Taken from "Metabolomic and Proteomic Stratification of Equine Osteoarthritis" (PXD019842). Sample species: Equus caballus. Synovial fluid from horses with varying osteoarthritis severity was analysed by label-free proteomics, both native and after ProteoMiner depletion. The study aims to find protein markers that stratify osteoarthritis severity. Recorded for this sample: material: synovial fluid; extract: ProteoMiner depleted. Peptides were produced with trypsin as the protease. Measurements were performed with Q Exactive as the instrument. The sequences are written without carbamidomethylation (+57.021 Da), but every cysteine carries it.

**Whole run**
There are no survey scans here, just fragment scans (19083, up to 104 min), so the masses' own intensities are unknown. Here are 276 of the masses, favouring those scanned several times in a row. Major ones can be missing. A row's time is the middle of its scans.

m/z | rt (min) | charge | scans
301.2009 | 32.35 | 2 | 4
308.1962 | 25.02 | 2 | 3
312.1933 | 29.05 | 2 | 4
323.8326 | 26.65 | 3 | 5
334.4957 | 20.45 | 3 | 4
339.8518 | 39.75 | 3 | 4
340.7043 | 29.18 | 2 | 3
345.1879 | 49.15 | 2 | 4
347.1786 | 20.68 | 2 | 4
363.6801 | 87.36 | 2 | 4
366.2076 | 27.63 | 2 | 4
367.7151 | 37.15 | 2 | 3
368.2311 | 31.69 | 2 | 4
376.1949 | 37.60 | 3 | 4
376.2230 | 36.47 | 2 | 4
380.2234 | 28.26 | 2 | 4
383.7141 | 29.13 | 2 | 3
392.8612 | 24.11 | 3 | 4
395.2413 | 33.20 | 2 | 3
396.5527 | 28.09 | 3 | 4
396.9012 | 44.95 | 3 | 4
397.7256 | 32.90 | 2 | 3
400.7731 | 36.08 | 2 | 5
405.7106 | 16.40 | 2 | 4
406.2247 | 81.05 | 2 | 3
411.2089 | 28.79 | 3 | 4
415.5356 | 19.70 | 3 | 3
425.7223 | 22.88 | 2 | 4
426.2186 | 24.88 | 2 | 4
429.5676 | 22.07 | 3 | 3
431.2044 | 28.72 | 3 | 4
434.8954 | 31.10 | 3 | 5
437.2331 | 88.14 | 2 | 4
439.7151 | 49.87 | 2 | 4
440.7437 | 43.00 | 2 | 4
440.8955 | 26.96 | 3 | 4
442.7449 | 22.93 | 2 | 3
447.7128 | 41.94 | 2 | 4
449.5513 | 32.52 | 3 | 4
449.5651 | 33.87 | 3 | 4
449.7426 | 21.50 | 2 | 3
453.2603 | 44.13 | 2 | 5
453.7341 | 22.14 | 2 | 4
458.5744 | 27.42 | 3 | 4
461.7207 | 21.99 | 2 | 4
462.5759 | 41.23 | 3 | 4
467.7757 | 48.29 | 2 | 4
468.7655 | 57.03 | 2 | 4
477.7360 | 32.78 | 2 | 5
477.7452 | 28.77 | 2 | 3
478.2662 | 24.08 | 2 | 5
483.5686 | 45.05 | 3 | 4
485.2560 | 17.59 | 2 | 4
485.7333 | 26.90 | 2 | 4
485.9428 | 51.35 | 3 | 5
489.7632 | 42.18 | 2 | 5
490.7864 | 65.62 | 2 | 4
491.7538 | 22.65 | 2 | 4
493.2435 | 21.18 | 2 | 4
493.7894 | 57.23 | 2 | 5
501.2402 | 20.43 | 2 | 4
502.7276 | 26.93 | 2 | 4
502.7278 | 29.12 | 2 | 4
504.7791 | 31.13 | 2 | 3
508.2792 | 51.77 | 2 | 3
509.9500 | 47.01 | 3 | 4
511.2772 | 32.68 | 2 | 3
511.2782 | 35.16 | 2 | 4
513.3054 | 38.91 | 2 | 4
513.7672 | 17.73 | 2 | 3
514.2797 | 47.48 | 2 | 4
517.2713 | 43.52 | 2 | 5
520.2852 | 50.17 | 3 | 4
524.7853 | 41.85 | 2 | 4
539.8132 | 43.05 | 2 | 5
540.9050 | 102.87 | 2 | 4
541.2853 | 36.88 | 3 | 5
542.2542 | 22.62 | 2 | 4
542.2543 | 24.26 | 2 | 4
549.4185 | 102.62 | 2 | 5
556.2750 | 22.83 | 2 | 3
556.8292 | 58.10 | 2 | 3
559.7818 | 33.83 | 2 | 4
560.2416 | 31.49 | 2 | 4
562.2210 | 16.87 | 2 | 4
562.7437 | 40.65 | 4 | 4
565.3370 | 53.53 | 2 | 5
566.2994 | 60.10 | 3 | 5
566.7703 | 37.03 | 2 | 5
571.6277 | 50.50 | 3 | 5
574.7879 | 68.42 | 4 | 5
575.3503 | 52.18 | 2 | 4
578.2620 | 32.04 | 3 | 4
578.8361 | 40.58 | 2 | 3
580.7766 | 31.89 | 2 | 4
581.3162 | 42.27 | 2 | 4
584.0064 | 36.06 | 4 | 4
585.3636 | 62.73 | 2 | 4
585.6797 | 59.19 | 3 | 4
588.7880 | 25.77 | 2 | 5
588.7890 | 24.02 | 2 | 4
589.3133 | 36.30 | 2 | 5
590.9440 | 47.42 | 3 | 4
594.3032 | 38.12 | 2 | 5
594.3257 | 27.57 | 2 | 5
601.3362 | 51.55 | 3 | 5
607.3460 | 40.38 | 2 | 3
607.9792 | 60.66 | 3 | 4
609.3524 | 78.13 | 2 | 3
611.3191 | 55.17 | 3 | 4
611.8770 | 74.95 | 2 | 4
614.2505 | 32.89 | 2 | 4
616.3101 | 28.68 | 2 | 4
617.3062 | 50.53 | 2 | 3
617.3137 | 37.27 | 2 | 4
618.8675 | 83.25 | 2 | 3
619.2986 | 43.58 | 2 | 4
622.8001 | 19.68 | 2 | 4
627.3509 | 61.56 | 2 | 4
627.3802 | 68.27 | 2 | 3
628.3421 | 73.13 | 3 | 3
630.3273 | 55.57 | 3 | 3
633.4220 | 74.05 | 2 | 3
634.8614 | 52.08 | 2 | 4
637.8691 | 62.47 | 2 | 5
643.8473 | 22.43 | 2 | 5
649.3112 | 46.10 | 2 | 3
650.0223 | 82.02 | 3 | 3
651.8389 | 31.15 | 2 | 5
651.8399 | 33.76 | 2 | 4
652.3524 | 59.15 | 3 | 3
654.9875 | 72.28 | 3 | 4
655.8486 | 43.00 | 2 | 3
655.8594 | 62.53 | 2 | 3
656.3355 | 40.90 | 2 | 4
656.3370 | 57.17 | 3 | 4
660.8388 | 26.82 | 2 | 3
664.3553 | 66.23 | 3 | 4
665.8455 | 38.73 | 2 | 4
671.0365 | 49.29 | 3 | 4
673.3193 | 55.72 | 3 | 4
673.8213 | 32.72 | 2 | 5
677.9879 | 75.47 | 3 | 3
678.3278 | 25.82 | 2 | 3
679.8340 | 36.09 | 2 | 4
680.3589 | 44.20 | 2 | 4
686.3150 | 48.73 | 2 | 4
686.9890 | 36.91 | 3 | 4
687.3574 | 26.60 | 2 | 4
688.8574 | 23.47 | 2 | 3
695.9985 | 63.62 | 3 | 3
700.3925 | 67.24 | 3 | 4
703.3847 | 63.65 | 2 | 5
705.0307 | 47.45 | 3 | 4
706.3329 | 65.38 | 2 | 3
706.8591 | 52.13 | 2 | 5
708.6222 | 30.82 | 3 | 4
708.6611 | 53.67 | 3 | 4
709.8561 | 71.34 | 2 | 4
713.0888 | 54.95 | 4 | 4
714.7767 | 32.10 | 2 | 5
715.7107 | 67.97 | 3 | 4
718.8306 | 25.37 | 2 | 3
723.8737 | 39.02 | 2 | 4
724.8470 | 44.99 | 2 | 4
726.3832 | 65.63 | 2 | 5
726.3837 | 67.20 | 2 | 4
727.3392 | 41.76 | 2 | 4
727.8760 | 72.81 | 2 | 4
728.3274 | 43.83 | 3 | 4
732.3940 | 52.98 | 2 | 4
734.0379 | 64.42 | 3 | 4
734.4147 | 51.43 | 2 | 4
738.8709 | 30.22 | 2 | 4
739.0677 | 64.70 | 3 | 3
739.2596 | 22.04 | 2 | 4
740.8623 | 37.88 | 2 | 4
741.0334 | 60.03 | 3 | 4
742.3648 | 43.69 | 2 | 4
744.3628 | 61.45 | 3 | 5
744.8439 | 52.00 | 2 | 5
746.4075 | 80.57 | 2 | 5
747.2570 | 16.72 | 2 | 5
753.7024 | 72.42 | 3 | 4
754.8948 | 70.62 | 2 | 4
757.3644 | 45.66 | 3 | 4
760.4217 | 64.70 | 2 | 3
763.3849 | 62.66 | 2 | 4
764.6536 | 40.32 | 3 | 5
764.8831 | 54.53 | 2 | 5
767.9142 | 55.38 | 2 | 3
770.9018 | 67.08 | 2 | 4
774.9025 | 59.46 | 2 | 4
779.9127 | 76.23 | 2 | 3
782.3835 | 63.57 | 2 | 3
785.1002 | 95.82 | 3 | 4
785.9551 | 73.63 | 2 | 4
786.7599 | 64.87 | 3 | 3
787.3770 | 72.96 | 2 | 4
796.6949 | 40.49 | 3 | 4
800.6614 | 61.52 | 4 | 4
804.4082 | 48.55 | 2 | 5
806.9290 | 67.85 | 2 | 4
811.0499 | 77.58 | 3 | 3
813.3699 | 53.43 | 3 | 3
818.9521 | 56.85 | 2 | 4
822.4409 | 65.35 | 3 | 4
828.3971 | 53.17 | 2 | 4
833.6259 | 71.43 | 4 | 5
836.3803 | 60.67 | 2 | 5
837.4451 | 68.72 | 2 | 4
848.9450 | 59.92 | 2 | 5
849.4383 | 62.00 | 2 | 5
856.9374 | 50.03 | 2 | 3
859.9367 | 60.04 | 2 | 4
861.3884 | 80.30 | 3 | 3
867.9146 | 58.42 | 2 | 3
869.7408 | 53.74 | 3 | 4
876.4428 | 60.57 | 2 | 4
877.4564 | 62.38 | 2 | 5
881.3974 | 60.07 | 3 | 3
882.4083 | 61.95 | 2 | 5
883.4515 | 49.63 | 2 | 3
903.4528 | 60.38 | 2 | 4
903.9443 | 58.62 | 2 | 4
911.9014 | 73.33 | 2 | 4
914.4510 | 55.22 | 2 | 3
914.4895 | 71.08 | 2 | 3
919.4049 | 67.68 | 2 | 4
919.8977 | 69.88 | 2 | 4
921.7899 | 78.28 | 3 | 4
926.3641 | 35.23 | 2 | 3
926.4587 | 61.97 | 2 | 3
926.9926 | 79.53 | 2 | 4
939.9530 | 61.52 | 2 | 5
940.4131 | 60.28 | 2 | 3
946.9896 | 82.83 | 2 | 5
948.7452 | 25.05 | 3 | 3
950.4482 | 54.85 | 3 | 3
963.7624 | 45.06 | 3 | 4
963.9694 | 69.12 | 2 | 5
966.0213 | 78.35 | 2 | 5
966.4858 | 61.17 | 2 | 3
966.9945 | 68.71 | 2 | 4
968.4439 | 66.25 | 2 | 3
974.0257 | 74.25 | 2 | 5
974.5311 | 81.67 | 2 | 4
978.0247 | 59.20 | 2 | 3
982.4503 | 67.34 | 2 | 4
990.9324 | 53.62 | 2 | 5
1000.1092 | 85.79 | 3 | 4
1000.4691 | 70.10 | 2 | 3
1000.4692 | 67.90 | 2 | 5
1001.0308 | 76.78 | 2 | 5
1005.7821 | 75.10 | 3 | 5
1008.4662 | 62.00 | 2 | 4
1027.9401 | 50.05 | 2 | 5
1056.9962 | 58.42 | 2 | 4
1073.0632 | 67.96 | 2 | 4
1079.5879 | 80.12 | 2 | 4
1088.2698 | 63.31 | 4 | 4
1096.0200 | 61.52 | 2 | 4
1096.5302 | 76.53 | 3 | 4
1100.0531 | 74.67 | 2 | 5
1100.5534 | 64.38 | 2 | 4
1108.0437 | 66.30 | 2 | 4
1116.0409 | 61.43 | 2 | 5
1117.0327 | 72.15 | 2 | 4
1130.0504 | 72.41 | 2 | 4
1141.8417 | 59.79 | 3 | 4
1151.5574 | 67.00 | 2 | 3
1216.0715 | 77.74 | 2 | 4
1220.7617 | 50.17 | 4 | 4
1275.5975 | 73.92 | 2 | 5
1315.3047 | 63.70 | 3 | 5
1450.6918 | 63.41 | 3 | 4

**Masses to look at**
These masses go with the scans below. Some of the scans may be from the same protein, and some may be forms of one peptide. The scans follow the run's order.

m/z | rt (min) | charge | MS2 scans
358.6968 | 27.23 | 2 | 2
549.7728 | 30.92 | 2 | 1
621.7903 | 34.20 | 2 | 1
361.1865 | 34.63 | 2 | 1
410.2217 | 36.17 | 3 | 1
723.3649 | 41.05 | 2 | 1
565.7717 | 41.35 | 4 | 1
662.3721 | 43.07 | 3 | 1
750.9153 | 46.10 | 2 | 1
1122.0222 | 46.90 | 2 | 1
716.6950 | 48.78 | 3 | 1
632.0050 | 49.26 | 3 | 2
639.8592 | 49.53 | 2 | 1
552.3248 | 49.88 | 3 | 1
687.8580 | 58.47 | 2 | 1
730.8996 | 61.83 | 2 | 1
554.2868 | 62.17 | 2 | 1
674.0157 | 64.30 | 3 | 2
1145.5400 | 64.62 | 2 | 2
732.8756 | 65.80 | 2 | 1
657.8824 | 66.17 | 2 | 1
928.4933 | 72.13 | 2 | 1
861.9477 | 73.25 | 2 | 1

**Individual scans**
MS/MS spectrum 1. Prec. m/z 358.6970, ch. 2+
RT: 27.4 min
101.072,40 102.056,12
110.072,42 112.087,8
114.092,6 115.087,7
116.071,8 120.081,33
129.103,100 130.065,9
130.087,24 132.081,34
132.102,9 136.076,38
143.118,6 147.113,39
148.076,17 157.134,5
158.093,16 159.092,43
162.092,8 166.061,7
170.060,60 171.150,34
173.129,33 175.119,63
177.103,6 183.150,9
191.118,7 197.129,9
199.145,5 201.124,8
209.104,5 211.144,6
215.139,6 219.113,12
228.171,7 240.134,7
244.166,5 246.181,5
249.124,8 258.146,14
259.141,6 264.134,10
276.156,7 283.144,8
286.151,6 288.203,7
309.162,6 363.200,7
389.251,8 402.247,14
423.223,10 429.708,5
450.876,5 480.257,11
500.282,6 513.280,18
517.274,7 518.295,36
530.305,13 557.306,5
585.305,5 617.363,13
Match: unidentified

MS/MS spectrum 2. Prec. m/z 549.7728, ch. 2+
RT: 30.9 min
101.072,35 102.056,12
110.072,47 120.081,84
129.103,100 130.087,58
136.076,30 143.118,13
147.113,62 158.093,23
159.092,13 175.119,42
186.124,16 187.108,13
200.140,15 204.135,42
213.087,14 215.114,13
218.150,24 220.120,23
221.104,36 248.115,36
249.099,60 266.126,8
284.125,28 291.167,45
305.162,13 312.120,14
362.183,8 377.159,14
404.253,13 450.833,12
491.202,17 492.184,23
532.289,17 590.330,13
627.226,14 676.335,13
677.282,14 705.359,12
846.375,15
Match: QHQDWLSGK (firm)
Ions assigned: 101.072: a1, 110.072: H immonium, 129.103: y1-18, 130.087: y1-17, 147.113: y1, 159.092: W immonium, 186.124: y2-18, 187.108: y2-17, 204.135: y2, 248.115: b2-18, 249.099: b2-17, 266.126: b2, 291.167: y3, 377.159: b3-17, 404.253: y4, 491.202: b4-18, 492.184: b4-17, 590.330: y5, 677.282: b5-18, 705.359: y6

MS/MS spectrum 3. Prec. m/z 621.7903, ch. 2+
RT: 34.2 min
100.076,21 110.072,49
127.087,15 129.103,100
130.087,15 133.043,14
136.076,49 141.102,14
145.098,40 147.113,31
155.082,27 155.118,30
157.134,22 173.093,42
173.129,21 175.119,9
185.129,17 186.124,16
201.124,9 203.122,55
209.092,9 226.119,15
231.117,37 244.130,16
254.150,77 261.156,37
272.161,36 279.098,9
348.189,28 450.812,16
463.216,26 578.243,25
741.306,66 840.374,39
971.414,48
Match: ATVMVYDDSNK (firm)
Ions assigned: 129.103: y1-18, 130.087: y1-17, 136.076: Y immonium, 145.098: a2, 147.113: y1, 155.082: b2-18, 173.093: b2, 173.129: internal-TV-28, 201.124: internal-TV, 203.122: internal-VM-28, 231.117: internal-VM, 244.130: y2-17, 254.150: b3-18, 261.156: y2, 272.161: b3, 279.098: internal-YD, 348.189: y3, 463.216: y4, 578.243: y5, 741.306: y6, 840.374: y7, 971.414: y8

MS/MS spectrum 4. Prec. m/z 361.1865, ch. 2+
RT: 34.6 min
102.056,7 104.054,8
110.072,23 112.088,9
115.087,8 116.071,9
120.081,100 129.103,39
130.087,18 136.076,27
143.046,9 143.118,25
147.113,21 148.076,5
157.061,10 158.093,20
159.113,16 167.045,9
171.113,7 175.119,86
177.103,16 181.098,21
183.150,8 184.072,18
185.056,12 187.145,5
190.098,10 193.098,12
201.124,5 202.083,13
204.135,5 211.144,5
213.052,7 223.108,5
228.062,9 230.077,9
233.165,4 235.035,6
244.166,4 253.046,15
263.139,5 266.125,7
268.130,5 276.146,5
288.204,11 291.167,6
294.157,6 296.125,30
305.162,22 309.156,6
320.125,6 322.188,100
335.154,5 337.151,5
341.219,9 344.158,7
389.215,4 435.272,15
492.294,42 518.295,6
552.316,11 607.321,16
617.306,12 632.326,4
Match: GGDGLFR (firm)
Ions assigned: 112.088: R-17 immonium, 120.081: F immonium, 143.118: internal-GL-28, 158.093: y1-17, 171.113: internal-GL, 175.119: y1, 202.083: a3, 230.077: b3, 305.162: y2-17, 322.188: y2, 435.272: y3, 492.294: y4, 607.321: y5

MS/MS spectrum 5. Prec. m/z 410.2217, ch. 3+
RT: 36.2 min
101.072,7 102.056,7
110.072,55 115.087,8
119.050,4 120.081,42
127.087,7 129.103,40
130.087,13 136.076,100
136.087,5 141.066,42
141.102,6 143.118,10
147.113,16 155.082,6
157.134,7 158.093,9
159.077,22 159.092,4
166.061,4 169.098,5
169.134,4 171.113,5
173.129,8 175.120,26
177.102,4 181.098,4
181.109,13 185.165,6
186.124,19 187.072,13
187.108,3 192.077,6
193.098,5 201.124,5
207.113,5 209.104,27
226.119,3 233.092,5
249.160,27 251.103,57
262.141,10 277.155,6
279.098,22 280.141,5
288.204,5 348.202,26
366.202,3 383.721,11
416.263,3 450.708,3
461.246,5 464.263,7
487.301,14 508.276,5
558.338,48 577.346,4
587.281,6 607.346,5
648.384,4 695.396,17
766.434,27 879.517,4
Match: ADYIAHAAQLR (firm)
Ions assigned: 101.072: Q immonium, 110.072: H immonium, 136.076: Y immonium, 158.093: y1-17, 159.077: a2, 175.120: y1, 181.109: internal-AH-28, 187.072: b2, 209.104: internal-AH, 249.160: internal-YI-28, 251.103: internal-DY-28, 277.155: internal-YI, 279.098: internal-DY, 280.141: internal-AHA, 288.204: y2, 348.202: y6^2, 383.721: y7^2, 416.263: y3, 487.301: y4, 558.338: y5, 695.396: y6, 766.434: y7, 879.517: y8

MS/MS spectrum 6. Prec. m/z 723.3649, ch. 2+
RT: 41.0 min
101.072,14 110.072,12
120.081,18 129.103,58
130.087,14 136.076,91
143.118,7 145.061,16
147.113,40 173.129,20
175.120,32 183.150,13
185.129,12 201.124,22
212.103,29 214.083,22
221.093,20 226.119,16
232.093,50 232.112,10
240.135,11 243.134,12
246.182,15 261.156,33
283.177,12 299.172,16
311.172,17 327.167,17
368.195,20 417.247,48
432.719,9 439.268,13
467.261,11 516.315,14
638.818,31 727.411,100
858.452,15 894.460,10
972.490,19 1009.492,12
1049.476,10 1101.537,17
Match: SGSLENMPNVGVNK (good)
Ions assigned: 129.103: y1-18, 130.087: y1-17, 145.061: b2, 147.113: y1, 173.129: internal-SL-28, 201.124: internal-SL, 212.103: internal-PN, 214.083: b3-18, 232.093: b3, 243.134: internal-LE, 261.156: y2, 311.172: internal-PNV, 327.167: b4-18, 368.195: internal-PNVG, 417.247: y4, 467.261: internal-PNVGV, 516.315: y5, 727.411: y7, 858.452: y8, 972.490: y9, 1101.537: y10

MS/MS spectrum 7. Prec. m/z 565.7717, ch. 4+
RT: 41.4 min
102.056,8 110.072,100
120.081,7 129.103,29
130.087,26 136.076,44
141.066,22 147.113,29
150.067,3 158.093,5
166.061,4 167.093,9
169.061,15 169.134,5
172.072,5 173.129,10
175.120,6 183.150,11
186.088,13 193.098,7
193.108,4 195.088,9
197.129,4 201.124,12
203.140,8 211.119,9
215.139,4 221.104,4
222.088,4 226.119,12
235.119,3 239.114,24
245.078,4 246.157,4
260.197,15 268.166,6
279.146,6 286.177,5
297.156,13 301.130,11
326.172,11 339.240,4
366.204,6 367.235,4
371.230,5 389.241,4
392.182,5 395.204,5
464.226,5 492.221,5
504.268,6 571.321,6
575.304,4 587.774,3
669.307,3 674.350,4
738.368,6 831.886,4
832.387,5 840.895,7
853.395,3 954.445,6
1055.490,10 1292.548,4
Match: ANGVTHPIDYHTTDYADEIK (firm)
Ions assigned: 102.056: E immonium, 110.072: H immonium, 129.103: y1-18, 130.087: y1-17, 136.076: Y immonium, 147.113: y1, 158.093: a2, 169.061: b2-17, 172.072: internal-NG, 173.129: internal-VT-28, 186.088: b2, 201.124: internal-VT, 211.119: internal-TH-28, 221.104: internal-TH-18, 235.119: internal-HP, 239.114: internal-TH, 245.078: internal-DE, 260.197: y2, 301.130: internal-YH, 326.172: internal-PID, 371.230: y3-18, 389.241: y3, 392.182: internal-IDY, 395.204: internal-GVTH, 504.268: y4, 575.304: y5, 587.774: y10-18^2, 669.307: y11-18^2, 738.368: y6, 831.886: y14-18^2, 832.387: y14-17^2, 840.895: y14^2, 853.395: y7, 954.445: y8, 1055.490: y9

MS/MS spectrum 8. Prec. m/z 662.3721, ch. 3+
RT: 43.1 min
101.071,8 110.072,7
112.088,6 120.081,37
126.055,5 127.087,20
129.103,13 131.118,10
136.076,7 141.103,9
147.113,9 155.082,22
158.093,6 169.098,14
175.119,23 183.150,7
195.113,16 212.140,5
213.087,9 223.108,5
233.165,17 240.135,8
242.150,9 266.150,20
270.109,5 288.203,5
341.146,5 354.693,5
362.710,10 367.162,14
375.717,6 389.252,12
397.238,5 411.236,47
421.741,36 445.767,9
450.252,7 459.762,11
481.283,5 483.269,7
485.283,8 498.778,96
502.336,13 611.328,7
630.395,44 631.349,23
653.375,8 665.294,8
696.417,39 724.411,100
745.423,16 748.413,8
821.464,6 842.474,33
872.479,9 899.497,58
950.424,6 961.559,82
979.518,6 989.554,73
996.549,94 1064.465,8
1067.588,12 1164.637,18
Match: LQSRPAAPPAPGPDQLTLR (firm)
Ions assigned: 101.071: Q immonium, 112.088: R-17 immonium, 127.087: internal-PG-28, 141.103: internal-PA-28, 155.082: internal-PG, 158.093: y1-17, 169.098: internal-PA, 175.119: y1, 195.113: internal-PP, 213.087: internal-PD, 240.135: internal-PAA, 242.150: b2, 266.150: internal-APP, 270.109: internal-GPD, 288.203: y2, 341.146: internal-PDQ, 362.710: b7^2, 367.162: internal-PGPD, 389.252: y3, 411.236: b8^2, 421.741: y7^2, 450.252: y8^2, 459.762: b9^2, 485.283: b4, 498.778: y9^2, 502.336: y4, 630.395: y5, 631.349: y12^2, 653.375: b6, 696.417: a7, 724.411: b7, 745.423: y6, 821.464: b8, 842.474: y7, 872.479: y17^2, 899.497: y8, 961.559: a10, 979.518: y9-17, 989.554: b10, 996.549: y9, 1067.588: y10, 1164.637: y11

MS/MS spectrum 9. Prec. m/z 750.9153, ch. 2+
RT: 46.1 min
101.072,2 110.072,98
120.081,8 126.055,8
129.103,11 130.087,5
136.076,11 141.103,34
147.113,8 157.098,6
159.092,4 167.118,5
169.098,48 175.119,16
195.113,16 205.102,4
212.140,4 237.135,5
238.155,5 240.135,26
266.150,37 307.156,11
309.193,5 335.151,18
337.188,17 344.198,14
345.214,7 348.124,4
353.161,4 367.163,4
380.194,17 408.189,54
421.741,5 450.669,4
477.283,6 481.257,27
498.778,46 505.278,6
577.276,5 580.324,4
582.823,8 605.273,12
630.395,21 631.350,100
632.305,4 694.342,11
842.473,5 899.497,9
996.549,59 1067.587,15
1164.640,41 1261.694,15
Against scan 8, this peptide measures about 484.28 Da lighter. The peaks in common include scan 8's y7, y7^2, y8, y9, y9^2, y10, y11 and y12^2. Shifted by that mass: scan 8's b6 to 169.098 (b2 here), b7 to 240.135 (b3 here), b8 to 337.188 (b4 here), b10 to 505.278 (b6 here).
Match: PAAPPAPGPDQLTLR (firm)
Ions assigned: 101.072: Q immonium, 141.103: a2, 167.118: internal-PP-28, 169.098: b2, 175.119: y1, 195.113: internal-PP, 212.140: a3, 240.135: b3, 266.150: internal-APP, 309.193: a4, 337.188: b4, 367.163: internal-PGPD, 421.741: y7^2, 477.283: a6, 498.778: y9^2, 505.278: b6, 582.823: y11^2, 630.395: y5, 631.350: y12^2, 842.473: y7, 899.497: y8, 996.549: y9, 1067.587: y10, 1164.640: y11, 1261.694: y12

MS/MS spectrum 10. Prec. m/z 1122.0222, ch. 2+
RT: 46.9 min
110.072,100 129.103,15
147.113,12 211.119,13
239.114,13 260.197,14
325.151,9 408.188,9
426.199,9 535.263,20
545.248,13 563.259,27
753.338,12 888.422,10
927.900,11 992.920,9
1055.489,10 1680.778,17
Match: AN[Ammonia-loss]GVTHPIDYHTTDYADEIK (speculative)
Ions assigned: 110.072: H immonium, 129.103: y1-18, 147.113: y1, 211.119: internal-TH-28, 239.114: internal-TH, 260.197: y2, 325.151: b4, 408.188: b5-18, 426.199: b5, 535.263: a6, 545.248: b6-18, 563.259: b6, 753.338: b14^2, 888.422: b9, 927.900: b17^2, 1055.489: y9, 1680.778: y14

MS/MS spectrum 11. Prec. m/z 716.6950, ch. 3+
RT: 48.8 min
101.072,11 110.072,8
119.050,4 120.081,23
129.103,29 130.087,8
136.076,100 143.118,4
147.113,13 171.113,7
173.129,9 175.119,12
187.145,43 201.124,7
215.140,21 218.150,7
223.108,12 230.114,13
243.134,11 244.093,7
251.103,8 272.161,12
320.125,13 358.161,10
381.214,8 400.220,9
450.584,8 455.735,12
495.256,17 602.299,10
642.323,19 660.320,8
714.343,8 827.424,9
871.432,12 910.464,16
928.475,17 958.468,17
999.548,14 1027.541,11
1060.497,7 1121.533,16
Match: IEEREGITVYSTQFGGYAK (firm)
Ions assigned: 101.072: Q immonium, 120.081: F immonium, 129.103: y1-18, 130.087: y1-17, 136.076: Y immonium, 143.118: internal-GI-28, 147.113: y1, 171.113: internal-GI, 201.124: y2-17, 215.140: a2, 218.150: y2, 223.108: internal-YS-28, 230.114: internal-TQ, 243.134: b2, 251.103: internal-YS, 272.161: internal-GIT, 381.214: y3, 455.735: b8-18^2, 495.256: y5, 642.323: y6, 714.343: b6, 827.424: b7, 871.432: y8, 910.464: b8-18, 928.475: b8, 958.468: y9, 999.548: a9, 1027.541: b9, 1121.533: y10

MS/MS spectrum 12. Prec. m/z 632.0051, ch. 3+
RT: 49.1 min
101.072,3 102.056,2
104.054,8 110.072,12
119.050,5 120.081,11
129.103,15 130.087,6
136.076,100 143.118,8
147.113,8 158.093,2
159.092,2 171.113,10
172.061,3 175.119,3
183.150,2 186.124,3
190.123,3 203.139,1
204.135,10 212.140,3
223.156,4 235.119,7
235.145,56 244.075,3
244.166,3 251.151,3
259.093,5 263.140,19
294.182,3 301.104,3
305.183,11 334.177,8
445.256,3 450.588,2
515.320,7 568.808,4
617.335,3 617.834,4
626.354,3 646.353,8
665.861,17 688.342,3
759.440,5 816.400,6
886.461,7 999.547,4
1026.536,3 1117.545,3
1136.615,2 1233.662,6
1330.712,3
Match: YVAVMPPHIAGDQPLTGK (firm)
Ions assigned: 101.072: Q immonium, 104.054: M immonium, 110.072: H immonium, 129.103: y1-18, 130.087: y1-17, 136.076: Y immonium, 143.118: internal-VA-28, 147.113: y1, 171.113: internal-VA, 186.124: y2-18, 204.135: y2, 223.156: internal-HI-28, 235.119: internal-PH, 235.145: a2, 251.151: internal-HI, 263.140: b2, 305.183: y3, 334.177: b3, 445.256: internal-PPHI, 515.320: y5, 617.335: y12^2, 617.834: y12^2 M+1, 626.354: y6-17, 665.861: y13^2, 886.461: y9, 999.547: y10, 1136.615: y11, 1233.662: y12, 1330.712: y13

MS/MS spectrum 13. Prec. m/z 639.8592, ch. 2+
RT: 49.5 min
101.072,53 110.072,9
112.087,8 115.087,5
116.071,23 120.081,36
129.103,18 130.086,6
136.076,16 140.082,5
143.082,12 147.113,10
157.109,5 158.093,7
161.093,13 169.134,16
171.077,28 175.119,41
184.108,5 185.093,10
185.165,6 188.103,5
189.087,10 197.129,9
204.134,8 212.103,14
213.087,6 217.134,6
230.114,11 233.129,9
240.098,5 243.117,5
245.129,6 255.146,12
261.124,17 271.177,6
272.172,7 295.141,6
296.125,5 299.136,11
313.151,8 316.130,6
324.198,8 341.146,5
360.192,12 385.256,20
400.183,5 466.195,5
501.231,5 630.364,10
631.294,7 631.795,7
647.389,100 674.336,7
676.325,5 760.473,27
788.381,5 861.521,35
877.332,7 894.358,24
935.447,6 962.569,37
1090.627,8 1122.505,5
Match: STQTTIPYVLR (firm)
Ions assigned: 101.072: Q immonium, 112.087: R-17 immonium, 136.076: Y immonium, 157.109: y1-18, 158.093: y1-17, 161.093: a2, 171.077: b2-18, 175.119: y1, 189.087: b2, 212.103: internal-TQ-18, 230.114: internal-TQ, 233.129: internal-PY-28, 261.124: internal-PY, 271.177: y2-17, 299.136: b3-18, 324.198: y5^2, 360.192: internal-PYV, 400.183: b4-18, 501.231: b5-18, 630.364: y5-17, 647.389: y5, 760.473: y6, 861.521: y7, 962.569: y8, 1090.627: y9

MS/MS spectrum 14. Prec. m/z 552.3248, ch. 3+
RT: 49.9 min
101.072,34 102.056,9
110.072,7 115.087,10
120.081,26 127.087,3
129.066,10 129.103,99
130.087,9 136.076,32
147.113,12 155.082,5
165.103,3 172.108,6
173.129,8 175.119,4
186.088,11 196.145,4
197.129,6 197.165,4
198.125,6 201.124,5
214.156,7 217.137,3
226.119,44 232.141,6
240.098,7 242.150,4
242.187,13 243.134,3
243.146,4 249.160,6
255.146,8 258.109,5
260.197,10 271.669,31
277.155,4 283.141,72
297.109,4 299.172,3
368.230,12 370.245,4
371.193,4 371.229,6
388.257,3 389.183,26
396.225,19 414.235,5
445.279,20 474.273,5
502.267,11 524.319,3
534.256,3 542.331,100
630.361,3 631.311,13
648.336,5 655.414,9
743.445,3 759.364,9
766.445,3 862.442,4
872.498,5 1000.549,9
Match: LKPQYLEQLPGQLK (firm)
Ions assigned: 101.072: Q immonium, 102.056: E immonium, 129.103: y1-18, 130.087: y1-17, 136.076: Y immonium, 147.113: y1, 242.187: b2, 260.197: y2, 271.669: y5^2, 283.141: internal-PGQ, 299.172: internal-GQL, 370.245: y3-18, 371.193: internal-LEQ, 371.229: y3-17, 388.257: y3, 389.183: internal-PQY, 396.225: internal-QLPG, 445.279: y4, 502.267: internal-PQYL, 534.256: internal-QYLE, 542.331: y5, 630.361: b5, 631.311: internal-PQYLE, 655.414: y6, 743.445: b6, 759.364: internal-PQYLEQ, 766.445: y7-17, 1000.549: b8

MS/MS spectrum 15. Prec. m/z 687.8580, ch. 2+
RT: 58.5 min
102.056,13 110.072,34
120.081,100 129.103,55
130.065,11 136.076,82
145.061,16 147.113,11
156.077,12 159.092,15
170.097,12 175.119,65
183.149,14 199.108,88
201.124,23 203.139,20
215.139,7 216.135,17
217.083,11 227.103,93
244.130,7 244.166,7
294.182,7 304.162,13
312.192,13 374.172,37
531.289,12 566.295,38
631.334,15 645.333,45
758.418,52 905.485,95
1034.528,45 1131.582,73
Match: SGVPEFLNNLER (firm)
Ions assigned: 102.056: E immonium, 120.081: F immonium, 145.061: b2, 175.119: y1, 199.108: internal-PE-28, 216.135: a3, 227.103: internal-PE, 244.130: b3, 304.162: y2, 374.172: internal-PEF, 531.289: y4, 566.295: y9^2, 645.333: y5, 758.418: y6, 905.485: y7, 1034.528: y8, 1131.582: y9

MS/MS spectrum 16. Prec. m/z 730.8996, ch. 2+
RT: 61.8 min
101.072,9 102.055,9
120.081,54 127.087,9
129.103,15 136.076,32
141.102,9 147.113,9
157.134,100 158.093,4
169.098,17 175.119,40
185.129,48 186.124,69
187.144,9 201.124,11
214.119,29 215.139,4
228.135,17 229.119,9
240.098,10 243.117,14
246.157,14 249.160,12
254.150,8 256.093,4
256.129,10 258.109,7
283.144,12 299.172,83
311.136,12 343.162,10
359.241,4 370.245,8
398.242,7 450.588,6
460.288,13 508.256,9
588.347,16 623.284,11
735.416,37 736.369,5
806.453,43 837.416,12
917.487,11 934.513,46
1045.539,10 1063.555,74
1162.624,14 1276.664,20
Match: AINVEQAFQTIAR (firm)
Ions assigned: 101.072: Q immonium, 102.055: E immonium, 120.081: F immonium, 157.134: a2, 158.093: y1-17, 175.119: y1, 185.129: b2, 186.124: internal-NV-28, 187.144: internal-TI-28, 201.124: internal-VE-28, 214.119: internal-NV, 215.139: internal-TI, 228.135: internal-IN, 229.119: internal-VE, 240.098: internal-EQ-18, 246.157: y2, 258.109: internal-EQ, 299.172: b3, 343.162: internal-NVE, 359.241: y3, 370.245: a4, 398.242: b4, 460.288: y4, 588.347: y5, 735.416: y6, 806.453: y7, 917.487: y8-17, 934.513: y8, 1045.539: y9-18, 1063.555: y9, 1162.624: y10, 1276.664: y11

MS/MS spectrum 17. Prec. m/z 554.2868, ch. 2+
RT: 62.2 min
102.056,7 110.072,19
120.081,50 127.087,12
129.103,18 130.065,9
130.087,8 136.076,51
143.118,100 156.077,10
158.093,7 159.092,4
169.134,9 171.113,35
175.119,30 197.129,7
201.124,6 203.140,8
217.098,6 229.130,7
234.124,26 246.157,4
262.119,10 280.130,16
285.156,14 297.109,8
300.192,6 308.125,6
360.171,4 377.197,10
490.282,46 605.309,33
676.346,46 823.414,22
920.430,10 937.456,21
Match: GLNFADLMAR (firm)
Ions assigned: 120.081: F immonium, 143.118: a2, 158.093: y1-17, 171.113: b2, 175.119: y1, 229.130: y2-17, 234.124: internal-NF-28, 246.157: y2, 262.119: internal-NF, 285.156: b3, 360.171: y3-17, 377.197: y3, 490.282: y4, 605.309: y5, 676.346: y6, 823.414: y7, 920.430: y8-17, 937.456: y8

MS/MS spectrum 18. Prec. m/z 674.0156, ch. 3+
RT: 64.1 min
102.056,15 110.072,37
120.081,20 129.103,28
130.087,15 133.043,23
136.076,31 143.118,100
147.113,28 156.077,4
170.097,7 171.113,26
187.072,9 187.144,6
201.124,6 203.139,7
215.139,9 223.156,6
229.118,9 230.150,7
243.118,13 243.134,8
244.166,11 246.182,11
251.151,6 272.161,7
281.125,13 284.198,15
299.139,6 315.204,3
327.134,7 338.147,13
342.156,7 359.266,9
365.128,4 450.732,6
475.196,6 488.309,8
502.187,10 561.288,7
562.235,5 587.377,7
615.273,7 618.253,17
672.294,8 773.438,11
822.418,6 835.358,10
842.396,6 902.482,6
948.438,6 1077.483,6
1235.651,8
Match: AVCGFHLGYLEGEVELVK (firm)
Ions assigned: 102.056: E immonium, 110.072: H immonium, 120.081: F immonium, 129.103: y1-18, 130.087: y1-17, 133.043: C(cam) immonium, 136.076: Y immonium, 143.118: a2, 147.113: y1, 171.113: b2, 187.072: internal-EG, 201.124: internal-EV-28, 215.139: internal-LE-28, 223.156: internal-HL-28, 229.118: internal-EV, 243.134: internal-LE, 246.182: y2, 251.151: internal-HL, 342.156: internal-GFH, 359.266: y3, 365.128: internal-CGF, 488.309: y4, 502.187: internal-CGFH, 587.377: y5, 672.294: b6, 773.438: y7, 842.396: b8, 902.482: y8, 1235.651: y11

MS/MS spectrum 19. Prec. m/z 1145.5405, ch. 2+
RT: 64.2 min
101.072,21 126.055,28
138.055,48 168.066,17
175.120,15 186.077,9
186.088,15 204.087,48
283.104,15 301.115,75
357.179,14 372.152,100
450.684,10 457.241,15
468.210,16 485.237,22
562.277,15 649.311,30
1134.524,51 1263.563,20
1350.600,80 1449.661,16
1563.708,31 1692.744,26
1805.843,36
Match: DGQAILENVSEGGEELSGCLGR (firm)
Ions assigned: 101.072: Q immonium, 175.120: y1, 186.088: internal-GQ, 283.104: b3-18, 301.115: b3, 357.179: internal-LEN, 372.152: b4, 457.241: a5, 468.210: b5-17, 485.237: b5, 562.277: y5, 649.311: y6, 1134.524: y11, 1263.563: y12, 1350.600: y13, 1449.661: y14, 1563.708: y15, 1692.744: y16, 1805.843: y17

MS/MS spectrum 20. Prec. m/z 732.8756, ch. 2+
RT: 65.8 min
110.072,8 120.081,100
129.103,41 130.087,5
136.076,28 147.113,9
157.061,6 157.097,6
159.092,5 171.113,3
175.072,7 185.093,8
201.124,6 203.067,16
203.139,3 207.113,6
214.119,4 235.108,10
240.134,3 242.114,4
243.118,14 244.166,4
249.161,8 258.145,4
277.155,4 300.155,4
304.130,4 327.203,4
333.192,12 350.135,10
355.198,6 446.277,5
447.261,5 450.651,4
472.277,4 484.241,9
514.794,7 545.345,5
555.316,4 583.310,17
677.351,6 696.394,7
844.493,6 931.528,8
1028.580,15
Match: SDFSPSGLEVIWK (firm)
Ions assigned: 120.081: F immonium, 129.103: y1-18, 130.087: y1-17, 147.113: y1, 157.097: internal-SP-28, 159.092: W immonium, 171.113: internal-GL, 175.072: a2, 185.093: internal-SP, 203.067: b2, 207.113: internal-FS-28, 235.108: internal-FS, 240.134: internal-SGL-18, 242.114: internal-PSG, 258.145: internal-SGL, 300.155: internal-GLE, 333.192: y2, 350.135: b3, 355.198: internal-PSGL, 446.277: y3, 484.241: internal-PSGLE, 514.794: y9^2, 545.345: y4, 583.310: internal-PSGLEV, 844.493: y7, 931.528: y8, 1028.580: y9

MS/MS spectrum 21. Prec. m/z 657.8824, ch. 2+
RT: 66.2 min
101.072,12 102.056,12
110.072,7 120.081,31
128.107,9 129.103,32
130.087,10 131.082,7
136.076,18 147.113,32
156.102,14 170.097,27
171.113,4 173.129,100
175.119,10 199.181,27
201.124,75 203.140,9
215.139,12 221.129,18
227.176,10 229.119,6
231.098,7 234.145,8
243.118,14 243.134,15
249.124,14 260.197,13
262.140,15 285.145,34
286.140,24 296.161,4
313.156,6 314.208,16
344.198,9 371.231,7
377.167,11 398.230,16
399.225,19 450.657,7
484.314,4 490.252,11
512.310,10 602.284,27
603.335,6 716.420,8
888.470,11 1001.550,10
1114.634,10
Match: TVILGDLLIDDK (firm)
Ions assigned: 129.103: y1-18, 130.087: y1-17, 147.113: y1, 173.129: a2, 201.124: b2, 262.140: y2, 286.140: internal-LGD, 314.208: b3, 377.167: y3, 399.225: internal-ILGD, 484.314: b5, 490.252: y4, 603.335: y5, 716.420: y6, 888.470: y8, 1001.550: y9, 1114.634: y10

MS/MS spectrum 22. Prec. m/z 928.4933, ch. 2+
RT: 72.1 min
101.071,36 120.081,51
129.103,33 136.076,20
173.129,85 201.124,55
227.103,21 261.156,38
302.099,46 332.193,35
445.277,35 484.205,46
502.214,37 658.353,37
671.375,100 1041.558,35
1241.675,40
Match: SLDDALSLLEQPELANK (firm)
Ions assigned: 101.071: Q immonium, 129.103: y1-18, 173.129: a2, 201.124: b2, 227.103: internal-PE, 261.156: y2, 302.099: internal-DDA, 332.193: y3, 445.277: y4, 484.205: b5-18, 502.214: b5, 671.375: y6, 1041.558: y9, 1241.675: y11

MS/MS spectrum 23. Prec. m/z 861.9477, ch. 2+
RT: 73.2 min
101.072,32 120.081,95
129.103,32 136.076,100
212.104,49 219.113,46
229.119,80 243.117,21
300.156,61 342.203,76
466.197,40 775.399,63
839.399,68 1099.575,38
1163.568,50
Match: LDLAFPNLPYLM[Oxidation]DGK (good)
Ions assigned: 120.081: F immonium, 129.103: y1-18, 136.076: Y immonium, 212.104: internal-PN, 219.113: internal-AF, 229.119: b2, 300.156: internal-DLA, 342.203: b3, 466.197: y4, 775.399: y7-64, 839.399: y7, 1099.575: y10-64, 1163.568: y10

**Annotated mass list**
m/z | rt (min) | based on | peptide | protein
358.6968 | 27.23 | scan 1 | unlabelled | -
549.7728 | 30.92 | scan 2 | QHQDWLSGK | IGHM
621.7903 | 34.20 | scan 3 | ATVMVYDDSNK | VASP
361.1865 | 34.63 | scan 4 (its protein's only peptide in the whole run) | GGDGLFR | CPVL (rests on one peptide)
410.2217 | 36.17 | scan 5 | ADYIAHAAQLR | HEBP1
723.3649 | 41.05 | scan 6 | SGSLENMPNVGVNK | BLVRA
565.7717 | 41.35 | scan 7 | ANGVTHPIDYHTTDYADEIK | VAT1
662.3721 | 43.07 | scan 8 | LQSRPAAPPAPGPDQLTLR | VAT1
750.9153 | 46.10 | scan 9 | PAAPPAPGPDQLTLR | VAT1
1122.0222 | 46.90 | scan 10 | AN[Ammonia-loss]GVTHPIDYHTTDYADEIK (only a guess) | VAT1, if the peptide is right
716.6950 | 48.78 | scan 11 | IEEREGITVYSTQFGGYAK | HEBP1
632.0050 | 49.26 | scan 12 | YVAVMPPHIAGDQPLTGK | BLVRB
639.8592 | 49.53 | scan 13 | STQTTIPYVLR | FGG
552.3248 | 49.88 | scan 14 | LKPQYLEQLPGQLK | Glutathione S-transferase (A0A9L0SR64)
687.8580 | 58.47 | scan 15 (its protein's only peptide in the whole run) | SGVPEFLNNLER | Phosphatidylcholine transfer protein (A0A5F5PKK3) (rests on one peptide)
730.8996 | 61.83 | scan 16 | AINVEQAFQTIAR | RAB7A
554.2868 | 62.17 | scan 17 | GLNFADLMAR | VAT1
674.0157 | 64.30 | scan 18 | AVCGFHLGYLEGEVELVK | VAT1
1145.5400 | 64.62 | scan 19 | DGQAILENVSEGGEELSGCLGR | RENBP
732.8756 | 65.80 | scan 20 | SDFSPSGLEVIWK | IGL
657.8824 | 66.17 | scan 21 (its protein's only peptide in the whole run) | TVILGDLLIDDK | NT5C (rests on one peptide)
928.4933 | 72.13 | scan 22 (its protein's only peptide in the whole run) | SLDDALSLLEQPELANK | DHFR (rests on one peptide)
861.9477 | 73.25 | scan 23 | LDLAFPNLPYLM[Oxidation]DGK | Glutathione S-transferase (A0A9L0SR64)

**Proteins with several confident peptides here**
- Scans 5 and 11: 2 peptides of Heme-binding protein 1 (HEBP1, A0A9L0RVR8). These scans cover residues 170-188 and 190-200 of its 237 residues.
- Scans 7, 8, 9, 17 and 18: 5 peptides of Synaptic vesicle membrane protein VAT-1 homolog (VAT1, F6XC16). These scans cover residues 71-89, 94-103, 238-257 and 329-346 of its 422 residues. Scan 10 may belong here too.
- Scans 14 and 23: 2 peptides of Glutathione S-transferase (A0A9L0SR64). These scans cover residues 216-230 and 286-299 of its 384 residues.